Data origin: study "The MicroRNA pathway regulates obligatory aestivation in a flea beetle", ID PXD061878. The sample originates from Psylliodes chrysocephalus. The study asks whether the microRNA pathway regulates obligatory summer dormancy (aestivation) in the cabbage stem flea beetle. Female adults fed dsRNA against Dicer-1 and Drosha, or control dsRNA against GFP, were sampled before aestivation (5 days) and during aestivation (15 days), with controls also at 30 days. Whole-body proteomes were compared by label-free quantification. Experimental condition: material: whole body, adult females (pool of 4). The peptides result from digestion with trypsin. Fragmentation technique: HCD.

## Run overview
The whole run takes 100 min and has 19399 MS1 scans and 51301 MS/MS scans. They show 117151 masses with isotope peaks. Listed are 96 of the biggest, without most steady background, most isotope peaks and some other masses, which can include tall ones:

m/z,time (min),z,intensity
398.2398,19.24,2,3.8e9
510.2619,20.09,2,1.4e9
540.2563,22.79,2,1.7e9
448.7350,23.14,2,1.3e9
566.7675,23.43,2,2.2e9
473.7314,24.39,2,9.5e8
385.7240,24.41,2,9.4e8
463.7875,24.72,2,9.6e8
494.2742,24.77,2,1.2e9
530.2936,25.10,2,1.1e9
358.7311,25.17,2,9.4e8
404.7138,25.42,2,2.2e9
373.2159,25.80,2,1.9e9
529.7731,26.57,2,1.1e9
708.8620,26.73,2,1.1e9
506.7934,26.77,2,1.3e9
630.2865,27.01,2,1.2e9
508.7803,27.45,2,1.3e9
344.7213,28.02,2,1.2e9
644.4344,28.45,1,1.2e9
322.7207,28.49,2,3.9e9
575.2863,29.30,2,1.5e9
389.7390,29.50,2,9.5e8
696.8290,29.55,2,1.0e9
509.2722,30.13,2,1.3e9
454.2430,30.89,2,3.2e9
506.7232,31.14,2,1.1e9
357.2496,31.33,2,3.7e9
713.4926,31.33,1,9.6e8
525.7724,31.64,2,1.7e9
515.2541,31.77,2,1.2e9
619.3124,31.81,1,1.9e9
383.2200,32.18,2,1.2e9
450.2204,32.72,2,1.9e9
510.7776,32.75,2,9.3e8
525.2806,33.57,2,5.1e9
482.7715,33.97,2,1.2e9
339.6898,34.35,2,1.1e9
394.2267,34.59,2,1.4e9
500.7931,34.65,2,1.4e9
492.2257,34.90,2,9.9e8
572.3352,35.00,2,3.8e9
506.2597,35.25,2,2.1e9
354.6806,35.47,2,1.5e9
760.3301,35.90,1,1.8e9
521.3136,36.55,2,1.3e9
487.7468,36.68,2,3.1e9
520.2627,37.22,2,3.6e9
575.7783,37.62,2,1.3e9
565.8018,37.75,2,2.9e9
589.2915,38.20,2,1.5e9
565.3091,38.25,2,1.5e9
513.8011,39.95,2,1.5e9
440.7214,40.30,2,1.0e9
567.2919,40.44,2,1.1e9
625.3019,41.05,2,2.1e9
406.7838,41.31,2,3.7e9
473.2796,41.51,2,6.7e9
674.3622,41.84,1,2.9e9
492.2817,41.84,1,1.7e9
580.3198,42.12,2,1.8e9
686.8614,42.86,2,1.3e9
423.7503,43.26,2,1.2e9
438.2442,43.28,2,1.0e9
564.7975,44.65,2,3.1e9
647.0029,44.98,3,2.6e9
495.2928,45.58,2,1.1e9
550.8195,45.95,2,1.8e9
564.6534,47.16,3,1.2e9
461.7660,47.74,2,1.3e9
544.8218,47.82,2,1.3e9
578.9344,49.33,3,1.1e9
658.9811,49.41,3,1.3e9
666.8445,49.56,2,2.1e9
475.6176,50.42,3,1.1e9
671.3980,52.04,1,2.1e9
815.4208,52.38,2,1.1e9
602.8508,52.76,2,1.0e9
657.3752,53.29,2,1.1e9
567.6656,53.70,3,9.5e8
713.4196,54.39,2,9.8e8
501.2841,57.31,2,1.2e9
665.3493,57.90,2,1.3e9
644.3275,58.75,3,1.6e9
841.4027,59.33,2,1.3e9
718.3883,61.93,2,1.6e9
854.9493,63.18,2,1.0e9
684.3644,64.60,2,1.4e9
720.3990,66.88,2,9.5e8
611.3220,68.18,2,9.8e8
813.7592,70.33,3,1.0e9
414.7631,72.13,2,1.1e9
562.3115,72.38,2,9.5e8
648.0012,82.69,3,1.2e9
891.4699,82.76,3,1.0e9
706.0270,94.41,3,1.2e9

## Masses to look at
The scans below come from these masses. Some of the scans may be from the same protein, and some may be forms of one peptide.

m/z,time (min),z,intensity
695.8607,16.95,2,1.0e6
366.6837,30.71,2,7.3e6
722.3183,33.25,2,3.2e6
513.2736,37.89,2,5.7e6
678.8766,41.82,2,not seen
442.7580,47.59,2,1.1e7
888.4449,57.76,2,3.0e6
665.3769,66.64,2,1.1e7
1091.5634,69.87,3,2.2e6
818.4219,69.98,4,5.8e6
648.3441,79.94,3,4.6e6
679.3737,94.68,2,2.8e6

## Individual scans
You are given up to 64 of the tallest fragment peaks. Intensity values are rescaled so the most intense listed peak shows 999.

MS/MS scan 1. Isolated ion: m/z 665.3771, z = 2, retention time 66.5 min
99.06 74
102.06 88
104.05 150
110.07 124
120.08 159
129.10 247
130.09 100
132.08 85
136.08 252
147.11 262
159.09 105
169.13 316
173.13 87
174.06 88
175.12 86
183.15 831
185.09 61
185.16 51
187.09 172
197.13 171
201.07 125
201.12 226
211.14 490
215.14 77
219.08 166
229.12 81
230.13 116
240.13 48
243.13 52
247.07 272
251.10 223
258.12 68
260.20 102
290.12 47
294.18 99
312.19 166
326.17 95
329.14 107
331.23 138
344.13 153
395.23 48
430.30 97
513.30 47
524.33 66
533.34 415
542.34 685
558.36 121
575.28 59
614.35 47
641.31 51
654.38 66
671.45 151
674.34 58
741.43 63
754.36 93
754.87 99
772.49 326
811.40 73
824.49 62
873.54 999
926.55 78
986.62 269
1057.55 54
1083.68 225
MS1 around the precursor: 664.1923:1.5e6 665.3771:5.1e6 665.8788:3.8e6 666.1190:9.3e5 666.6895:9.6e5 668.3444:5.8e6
Likeliest peptide: MDPLTTLQVAIK
Certainty: almost certain, 99%
Next best: none close
Annotation: 104.05 is M immonium; 129.10 is y1-H2O; 130.09 is y1-NH3; 147.11 is y1; 183.15 is int PL-CO; 197.13 is int LT-H2O; 211.14 is int PL; 215.14 is int LT; 219.08 is a2; 247.07 is b2; 260.20 is y2; 294.18 is int PLT-H2O; 312.19 is int PLT; 326.17 is int DPL; 331.23 is y3; 344.13 is b3; 430.30 is y4; 533.34 is y10-H2O 2+; 542.34 is y10 2+; 558.36 is y5; 654.38 is int PLTTLQ; 671.45 is y6; 772.49 is y7; 873.54 is y8; 986.62 is y9; 1083.68 is y10

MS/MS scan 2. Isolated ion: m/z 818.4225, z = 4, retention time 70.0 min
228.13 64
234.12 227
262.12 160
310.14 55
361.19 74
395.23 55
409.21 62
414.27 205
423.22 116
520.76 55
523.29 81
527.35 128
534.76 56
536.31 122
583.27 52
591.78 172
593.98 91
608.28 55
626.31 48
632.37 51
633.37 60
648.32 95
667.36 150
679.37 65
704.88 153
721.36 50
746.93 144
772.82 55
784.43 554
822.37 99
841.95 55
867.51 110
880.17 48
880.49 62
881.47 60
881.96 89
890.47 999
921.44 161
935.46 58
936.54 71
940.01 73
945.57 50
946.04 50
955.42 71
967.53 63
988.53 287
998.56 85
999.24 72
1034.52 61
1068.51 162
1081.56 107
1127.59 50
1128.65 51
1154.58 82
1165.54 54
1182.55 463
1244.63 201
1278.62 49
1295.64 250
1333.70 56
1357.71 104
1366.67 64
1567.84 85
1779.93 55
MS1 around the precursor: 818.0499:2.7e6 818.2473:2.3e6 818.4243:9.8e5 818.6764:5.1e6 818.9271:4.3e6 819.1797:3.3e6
Likeliest peptide: NFVDVHQDLNIPVPDPIIYNSHTDLPVAK
Certainty: almost certain, 99%
Next best: none close
Annotation: 228.13 is int LN; 234.12 is a2; 262.12 is b2; 310.14 is int PDP; 361.19 is b3; 409.21 is int PVPD; 414.27 is y4; 423.22 is int PDPI; 523.29 is y14 3+; 527.35 is y5; 534.76 is b9 2+; 536.31 is int PDPII; 583.27 is b10-NH3 2+; 591.78 is b10 2+; 593.98 is y16 3+; 648.32 is b11 2+; 679.37 is y12 2+; 784.43 is y14 2+; 841.95 is y15 2+; 880.49 is y8; 881.47 is y16-H2O 2+; 881.96 is y16-NH3 2+; 890.47 is y16 2+; 940.01 is y17 2+; 955.42 is b8; 967.53 is y9; 988.53 is y18 2+; 1068.51 is b9; 1081.56 is y10; 1182.55 is b10; 1244.63 is y11; 1295.64 is b11; 1357.71 is y12; 1567.84 is y14; 1779.93 is y16

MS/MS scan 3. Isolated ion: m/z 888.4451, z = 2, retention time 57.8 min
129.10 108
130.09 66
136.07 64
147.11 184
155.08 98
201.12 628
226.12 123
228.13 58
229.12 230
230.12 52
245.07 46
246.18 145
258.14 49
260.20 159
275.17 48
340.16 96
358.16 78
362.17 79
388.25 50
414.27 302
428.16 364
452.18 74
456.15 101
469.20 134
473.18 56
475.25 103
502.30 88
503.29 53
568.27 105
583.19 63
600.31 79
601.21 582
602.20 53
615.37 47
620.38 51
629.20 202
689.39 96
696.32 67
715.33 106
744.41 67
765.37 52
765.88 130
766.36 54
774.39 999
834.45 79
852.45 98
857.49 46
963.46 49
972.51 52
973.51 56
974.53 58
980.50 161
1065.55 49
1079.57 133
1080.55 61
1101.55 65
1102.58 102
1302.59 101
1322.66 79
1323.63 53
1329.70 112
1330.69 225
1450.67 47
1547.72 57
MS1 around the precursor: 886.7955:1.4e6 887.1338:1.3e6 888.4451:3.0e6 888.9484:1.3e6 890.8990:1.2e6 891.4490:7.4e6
Likeliest peptide: DIPGANEVQYTLNDVK
Certainty: almost certain, 99%
Next best: none close
Annotation: 129.10 is y1-H2O; 130.09 is y1-NH3; 136.07 is Y immonium; 147.11 is y1; 155.08 is int PG; 201.12 is a2; 226.12 is int PGA; 229.12 is b2; 230.12 is b2 13C; 246.18 is y2; 340.16 is int PGAN; 469.20 is int PGANE; 475.25 is y4; 568.27 is b6; 689.39 is y6; 765.88 is y14-NH3 2+; 774.39 is y14 2+; 852.45 is y7; 980.50 is y8; 1079.57 is y9; 1322.66 is y11

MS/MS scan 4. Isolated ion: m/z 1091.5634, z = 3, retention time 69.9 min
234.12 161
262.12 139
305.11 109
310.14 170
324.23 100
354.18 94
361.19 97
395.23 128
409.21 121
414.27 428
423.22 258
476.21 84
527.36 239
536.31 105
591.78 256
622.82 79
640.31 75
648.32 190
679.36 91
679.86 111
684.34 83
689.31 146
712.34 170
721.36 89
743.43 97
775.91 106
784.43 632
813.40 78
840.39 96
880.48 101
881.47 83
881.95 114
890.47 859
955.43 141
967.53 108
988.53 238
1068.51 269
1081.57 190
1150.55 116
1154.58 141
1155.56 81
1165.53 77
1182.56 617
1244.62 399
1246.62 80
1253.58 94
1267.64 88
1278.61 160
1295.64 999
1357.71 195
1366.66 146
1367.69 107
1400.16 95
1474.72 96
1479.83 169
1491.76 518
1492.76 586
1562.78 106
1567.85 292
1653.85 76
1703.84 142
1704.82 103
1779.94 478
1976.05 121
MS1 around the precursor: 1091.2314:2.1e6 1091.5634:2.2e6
Likeliest peptide: NFVDVHQDLNIPVPDPIIYNSHTDLPVAK picked at isotope +2
Certainty: almost certain, 99%
Next best: none close
Annotation: 234.12 is a2; 262.12 is b2; 310.14 is int PDP; 324.23 is int PII; 361.19 is b3; 409.21 is int PVPD; 414.27 is y4; 423.22 is int PDPI; 476.21 is b4; 527.36 is y5; 536.31 is int PDPII; 591.78 is b10 2+; 622.82 is y11 2+; 648.32 is b11 2+; 679.36 is y12 2+; 679.86 is y12 2+ 13C; 684.34 is a6; 712.34 is b6; 743.43 is y7; 775.91 is y14-NH3 2+; 784.43 is y14 2+; 840.39 is b7; 880.48 is y8; 881.47 is y16-H2O 2+; 881.95 is y16-NH3 2+; 890.47 is y16 2+; 955.43 is b8; 967.53 is y9; 988.53 is y18 2+; 1068.51 is b9; 1081.57 is y10; 1165.53 is b10-NH3; 1182.56 is b10; 1244.62 is y11; 1267.64 is a11; 1278.61 is b11-NH3; 1295.64 is b11; 1357.71 is y12; 1474.72 is b13-NH3; 1491.76 is b13; 1492.76 is b13 13C; 1562.78 is b28 2+; 1567.85 is y14; 1703.84 is b15; 1779.94 is y16; 1976.05 is y18

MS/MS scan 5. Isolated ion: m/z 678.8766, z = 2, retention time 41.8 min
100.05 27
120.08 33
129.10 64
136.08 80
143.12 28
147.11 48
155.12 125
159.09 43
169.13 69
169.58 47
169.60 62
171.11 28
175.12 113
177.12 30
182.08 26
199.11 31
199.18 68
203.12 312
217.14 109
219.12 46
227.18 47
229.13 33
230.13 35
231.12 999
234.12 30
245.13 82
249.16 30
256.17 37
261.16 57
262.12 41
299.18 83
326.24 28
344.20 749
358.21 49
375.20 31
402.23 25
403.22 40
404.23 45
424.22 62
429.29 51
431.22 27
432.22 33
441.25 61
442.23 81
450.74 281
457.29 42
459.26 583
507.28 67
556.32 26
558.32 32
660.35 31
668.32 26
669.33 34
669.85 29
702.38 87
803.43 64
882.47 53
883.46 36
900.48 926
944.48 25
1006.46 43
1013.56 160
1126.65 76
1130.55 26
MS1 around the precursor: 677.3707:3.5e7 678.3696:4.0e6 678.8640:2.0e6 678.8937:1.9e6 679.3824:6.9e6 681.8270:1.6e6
Likeliest peptide: VMILPTGSVPTNK
Certainty: highly likely, 90%
Next best: none close
Annotation: 129.10 is y1-H2O; 147.11 is y1; 171.11 is int PT-CO; 199.11 is int PT; 199.18 is int IL-CO; 203.12 is a2; 217.14 is int MI-CO; 227.18 is int IL; 231.12 is b2; 245.13 is int MI; 261.16 is y2; 344.20 is b3; 358.21 is int MIL; 429.29 is a4; 441.25 is y4-H2O; 442.23 is y4-NH3; 450.74 is y9 2+; 457.29 is b4; 459.26 is y4; 507.28 is y10 2+; 558.32 is y5; 702.38 is y7; 803.43 is y8; 882.47 is y9-H2O; 883.46 is y9-NH3; 900.48 is y9; 1013.56 is y10; 1126.65 is y11

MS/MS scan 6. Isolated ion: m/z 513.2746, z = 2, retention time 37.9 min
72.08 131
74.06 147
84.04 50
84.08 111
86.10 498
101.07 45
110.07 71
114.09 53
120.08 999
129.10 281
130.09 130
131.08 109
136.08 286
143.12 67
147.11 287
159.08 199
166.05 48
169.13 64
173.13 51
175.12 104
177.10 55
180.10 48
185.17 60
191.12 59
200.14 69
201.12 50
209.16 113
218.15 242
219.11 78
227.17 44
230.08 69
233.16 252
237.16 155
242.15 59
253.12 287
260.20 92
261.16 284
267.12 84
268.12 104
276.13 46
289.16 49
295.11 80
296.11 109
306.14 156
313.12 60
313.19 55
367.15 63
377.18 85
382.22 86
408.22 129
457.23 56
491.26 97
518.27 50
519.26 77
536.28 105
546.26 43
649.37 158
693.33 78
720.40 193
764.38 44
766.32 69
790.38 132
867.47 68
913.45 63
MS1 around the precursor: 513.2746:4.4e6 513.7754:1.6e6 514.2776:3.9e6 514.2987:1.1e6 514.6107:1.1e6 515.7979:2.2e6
Likeliest peptide: TGFAIQFNK
Certainty: almost certain, 99%
Next best: none close
Annotation: 74.06 is a1; 84.04 is Q-NH3 immonium; 84.08 is K-NH3 immonium; 86.10 is L/I immonium; 101.07 is Q immonium; 120.08 is F immonium; 129.10 is y1-H2O; 130.09 is y1-NH3; 131.08 is a2; 147.11 is y1; 159.08 is b2; 191.12 is int FA-CO; 219.11 is int FA; 242.15 is int IQ; 261.16 is y2; 276.13 is int QF; 306.14 is b3; 313.19 is int AIQ; 377.18 is b4; 408.22 is y3; 518.27 is y4-H2O; 519.26 is y4-NH3; 536.28 is y4; 649.37 is y5; 720.40 is y6; 867.47 is y7

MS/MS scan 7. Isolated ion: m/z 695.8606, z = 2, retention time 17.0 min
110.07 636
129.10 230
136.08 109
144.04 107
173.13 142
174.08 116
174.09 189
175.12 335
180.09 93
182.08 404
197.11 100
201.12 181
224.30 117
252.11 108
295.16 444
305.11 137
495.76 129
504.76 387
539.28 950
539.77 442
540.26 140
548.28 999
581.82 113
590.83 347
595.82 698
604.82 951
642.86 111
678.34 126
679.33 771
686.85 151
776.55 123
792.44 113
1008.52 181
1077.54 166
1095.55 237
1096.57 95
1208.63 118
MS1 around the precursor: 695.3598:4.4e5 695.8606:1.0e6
Likeliest peptide: KPRPQNASESLY picked at isotope +1
Certainty: more likely than not, 75%
Next best: none close
Annotation: 136.08 is Y immonium; 173.13 is int SL-CO; 182.08 is y1; 201.12 is int SL; 295.16 is y2; 495.76 is b9-H2O 2+; 504.76 is b9 2+; 539.28 is b10-H2O 2+; 548.28 is b10 2+; 595.82 is b11-H2O 2+; 604.82 is b11 2+; 686.85 is prec-NH3 2+; 792.44 is b7; 1008.52 is b9; 1077.54 is b10-H2O; 1095.55 is b10; 1208.63 is b11

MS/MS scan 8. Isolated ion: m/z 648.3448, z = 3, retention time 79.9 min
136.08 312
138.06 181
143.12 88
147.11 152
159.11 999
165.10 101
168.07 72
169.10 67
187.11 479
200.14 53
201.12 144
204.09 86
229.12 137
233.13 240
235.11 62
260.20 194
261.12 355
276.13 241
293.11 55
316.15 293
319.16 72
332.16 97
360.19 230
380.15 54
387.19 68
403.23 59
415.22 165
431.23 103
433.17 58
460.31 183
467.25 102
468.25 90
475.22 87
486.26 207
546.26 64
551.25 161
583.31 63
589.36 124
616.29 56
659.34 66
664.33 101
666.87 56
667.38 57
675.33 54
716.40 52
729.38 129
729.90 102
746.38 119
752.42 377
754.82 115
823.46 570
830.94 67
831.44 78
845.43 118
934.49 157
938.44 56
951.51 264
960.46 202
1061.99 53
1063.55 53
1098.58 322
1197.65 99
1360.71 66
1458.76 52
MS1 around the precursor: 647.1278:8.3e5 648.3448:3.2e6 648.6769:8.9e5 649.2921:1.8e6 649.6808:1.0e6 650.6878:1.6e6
Likeliest peptide: SVEVAPYVFQAYESILK
Certainty: almost certain, 99%
Next best: none close
Annotation: 136.08 is Y immonium; 147.11 is y1; 159.11 is a2; 169.10 is b2-H2O; 187.11 is b2; 201.12 is int SI; 229.12 is int VE; 233.13 is int PY-CO; 235.11 is int AY; 260.20 is y2; 261.12 is int PY; 276.13 is int FQ; 293.11 is int YE; 316.15 is b3; 332.16 is int APY; 360.19 is int PYV; 380.15 is int YES; 415.22 is b4; 431.23 is int VAPY; 460.31 is y4; 467.25 is y8-H2O 2+; 468.25 is b5-H2O; 486.26 is b5; 583.31 is b6; 589.36 is y5; 729.38 is y12 2+; 746.38 is b7; 752.42 is y6; 823.46 is y7; 845.43 is b8; 934.49 is y8-NH3; 951.51 is y8; 1098.58 is y9; 1197.65 is y10; 1360.71 is y11

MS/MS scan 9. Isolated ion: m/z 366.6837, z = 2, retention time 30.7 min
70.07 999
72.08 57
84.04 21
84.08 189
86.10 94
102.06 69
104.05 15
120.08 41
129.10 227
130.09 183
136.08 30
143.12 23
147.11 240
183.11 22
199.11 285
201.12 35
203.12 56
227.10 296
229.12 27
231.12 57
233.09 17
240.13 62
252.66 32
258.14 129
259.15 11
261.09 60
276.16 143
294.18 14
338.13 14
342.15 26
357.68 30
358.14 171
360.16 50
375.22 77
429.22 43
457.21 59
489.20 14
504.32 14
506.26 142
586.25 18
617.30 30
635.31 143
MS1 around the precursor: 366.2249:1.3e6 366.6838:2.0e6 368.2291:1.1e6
Likeliest peptide: no peptide assigned

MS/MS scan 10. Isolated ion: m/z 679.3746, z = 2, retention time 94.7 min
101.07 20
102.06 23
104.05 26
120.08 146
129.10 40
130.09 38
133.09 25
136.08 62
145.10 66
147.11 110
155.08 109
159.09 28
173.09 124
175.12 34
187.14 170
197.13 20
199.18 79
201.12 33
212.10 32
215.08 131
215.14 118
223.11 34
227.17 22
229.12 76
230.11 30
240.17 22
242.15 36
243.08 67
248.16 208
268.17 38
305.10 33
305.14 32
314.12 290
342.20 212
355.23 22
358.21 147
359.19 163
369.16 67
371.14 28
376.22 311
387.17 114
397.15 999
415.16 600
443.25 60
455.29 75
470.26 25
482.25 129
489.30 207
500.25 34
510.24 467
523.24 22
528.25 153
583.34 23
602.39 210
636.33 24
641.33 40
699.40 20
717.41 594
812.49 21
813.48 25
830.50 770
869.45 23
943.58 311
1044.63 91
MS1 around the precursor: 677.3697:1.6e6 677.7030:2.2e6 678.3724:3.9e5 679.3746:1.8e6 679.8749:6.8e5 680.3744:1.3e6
Likeliest peptide: C(pyrocam)VATLLDLIQTK
Certainty: more likely than not, 75%
Next best: none close
Annotation: 101.07 is Q immonium; 129.10 is y1-H2O; 130.09 is y1-NH3; 145.10 is int AT-CO; 147.11 is y1; 155.08 is int AT-H2O; 173.09 is int AT; 187.14 is int TL-CO; 197.13 is int TL-H2O; 199.18 is int LL-CO; 201.12 is int LD-CO; 212.10 is int QT-H2O; 215.08 is a2; 215.14 is int TL; 227.17 is int LL; 229.12 is int LD; 230.11 is int QT; 242.15 is int IQ; 243.08 is b2; 248.16 is y2; 314.12 is b3; 342.20 is int LLD; 355.23 is int LIQ; 358.21 is y3-H2O; 359.19 is y3-NH3; 376.22 is y3; 387.17 is a4; 397.15 is b4-H2O; 415.16 is b4; 443.25 is int TLLD; 455.29 is int LLDL; 470.26 is int DLIQ; 489.30 is y4; 500.25 is a5; 510.24 is b5-H2O; 528.25 is b5; 602.39 is y5; 641.33 is b6; 699.40 is y6-H2O; 717.41 is y6; 812.49 is y7-H2O; 830.50 is y7; 869.45 is b8; 943.58 is y8; 1044.63 is y9

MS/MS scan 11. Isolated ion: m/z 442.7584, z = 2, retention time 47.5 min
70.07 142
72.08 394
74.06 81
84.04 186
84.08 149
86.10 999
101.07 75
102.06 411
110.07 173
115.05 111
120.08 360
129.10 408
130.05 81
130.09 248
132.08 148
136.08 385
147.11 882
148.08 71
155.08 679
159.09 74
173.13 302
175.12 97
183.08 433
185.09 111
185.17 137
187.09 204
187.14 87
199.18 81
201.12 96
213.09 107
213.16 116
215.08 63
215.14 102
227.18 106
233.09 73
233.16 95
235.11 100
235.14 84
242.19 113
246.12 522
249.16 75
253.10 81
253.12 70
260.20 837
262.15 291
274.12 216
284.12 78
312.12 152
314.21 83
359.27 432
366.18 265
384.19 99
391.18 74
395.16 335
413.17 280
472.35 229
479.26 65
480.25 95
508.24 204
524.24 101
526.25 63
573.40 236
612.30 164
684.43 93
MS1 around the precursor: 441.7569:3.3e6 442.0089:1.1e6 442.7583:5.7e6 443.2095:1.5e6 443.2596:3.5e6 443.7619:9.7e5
Likeliest peptide: (pyro)-QAETLVLK
Certainty: almost certain, 99%
Next best: none close
Annotation: 72.08 is V immonium; 74.06 is T immonium; 84.04 is a1; 84.08 is K-NH3 immonium; 86.10 is L/I immonium; 101.07 is Q immonium; 102.06 is E immonium; 129.10 is y1-H2O; 130.09 is y1-NH3; 147.11 is y1; 155.08 is a2; 183.08 is b2; 185.17 is int LV-CO; 187.14 is int TL-CO; 213.16 is int LV; 215.14 is int TL; 242.19 is y2-H2O; 260.20 is y2; 284.12 is a3; 312.12 is b3; 314.21 is int TLV; 359.27 is y3; 395.16 is b4-H2O; 413.17 is b4; 472.35 is y4; 508.24 is b5-H2O; 526.25 is b5; 573.40 is y5; 684.43 is y6-H2O

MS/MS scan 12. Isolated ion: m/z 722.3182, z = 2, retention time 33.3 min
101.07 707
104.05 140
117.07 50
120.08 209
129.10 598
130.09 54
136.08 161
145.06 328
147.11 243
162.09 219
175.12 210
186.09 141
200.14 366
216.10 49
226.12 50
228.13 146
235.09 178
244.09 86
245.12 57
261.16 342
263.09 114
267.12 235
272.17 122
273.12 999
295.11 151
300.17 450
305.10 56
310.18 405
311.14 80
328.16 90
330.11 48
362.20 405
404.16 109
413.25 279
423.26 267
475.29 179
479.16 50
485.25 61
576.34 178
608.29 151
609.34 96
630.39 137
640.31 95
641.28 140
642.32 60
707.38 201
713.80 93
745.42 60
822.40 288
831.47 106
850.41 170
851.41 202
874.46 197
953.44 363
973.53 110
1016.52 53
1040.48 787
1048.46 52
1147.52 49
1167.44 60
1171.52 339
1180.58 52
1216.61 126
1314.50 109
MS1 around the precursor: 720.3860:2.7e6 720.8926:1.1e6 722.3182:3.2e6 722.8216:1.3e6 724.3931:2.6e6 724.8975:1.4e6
Likeliest peptide: SGQMSMDMTLTNK
Certainty: almost certain, 99%
Next best: none close
Annotation: 101.07 is Q immonium; 104.05 is M immonium; 117.07 is a2; 129.10 is y1-H2O; 130.09 is y1-NH3; 145.06 is b2; 147.11 is y1; 186.09 is int GQ; 216.10 is int TN; 245.12 is a3; 261.16 is y2; 273.12 is b3; 362.20 is y3; 404.16 is b4; 475.29 is y4; 479.16 is int MDMT; 576.34 is y5; 641.28 is y11-H2O 2+; 707.38 is y6; 713.80 is prec-NH3 2+; 822.40 is y7; 953.44 is y8; 1040.48 is y9; 1171.52 is y10

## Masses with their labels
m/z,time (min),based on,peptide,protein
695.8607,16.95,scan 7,KPRPQNASESLY picked at isotope +1 (uncertain),"Proteasome activator complex subunit 3 (A0A9P0G782), if the peptide is right"
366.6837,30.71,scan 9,unlabelled,-
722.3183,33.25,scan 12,SGQMSMDMTLTNK,AP complex subunit beta (A0A9P0D5F0)
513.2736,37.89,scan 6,TGFAIQFNK,AP complex subunit beta (A0A9P0D5F0)
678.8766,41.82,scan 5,VMILPTGSVPTNK,Proteasome activator complex subunit 3 (A0A9P0G782)
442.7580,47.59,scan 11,(pyro)-QAETLVLK,Proteasome activator complex subunit 3 (A0A9P0G782)
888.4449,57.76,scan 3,DIPGANEVQYTLNDVK,AP complex subunit beta (A0A9P0D5F0)
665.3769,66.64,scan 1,MDPLTTLQVAIK,AP complex subunit beta (A0A9P0D5F0)
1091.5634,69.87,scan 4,NFVDVHQDLNIPVPDPIIYNSHTDLPVAK picked at isotope +2,Proteasome activator complex subunit 3 (A0A9P0G782)
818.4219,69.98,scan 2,NFVDVHQDLNIPVPDPIIYNSHTDLPVAK,Proteasome activator complex subunit 3 (A0A9P0G782)
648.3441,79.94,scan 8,SVEVAPYVFQAYESILK,AP complex subunit beta (A0A9P0D5F0)
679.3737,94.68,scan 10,C(pyrocam)VATLLDLIQTK (uncertain),"AP complex subunit beta (A0A9P0D5F0), if the peptide is right"

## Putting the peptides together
- Scans 1, 3, 6, 8 and 12: 5 peptides of AP complex subunit beta (PSYICH_LOCUS10008, A0A9P0D5F0). These scans cover residues 718-730, 736-744, 781-792, 827-842 and 904-920 of its 921 residues. Scan 10 may belong here too.
- Scans 2, 4, 5 and 11: 3 peptides of Proteasome activator complex subunit 3 (PSYICH_LOCUS844, A0A9P0G782). These scans cover residues 33-40, 62-90 and 101-113 of its 255 residues. Scan 7 may belong here too.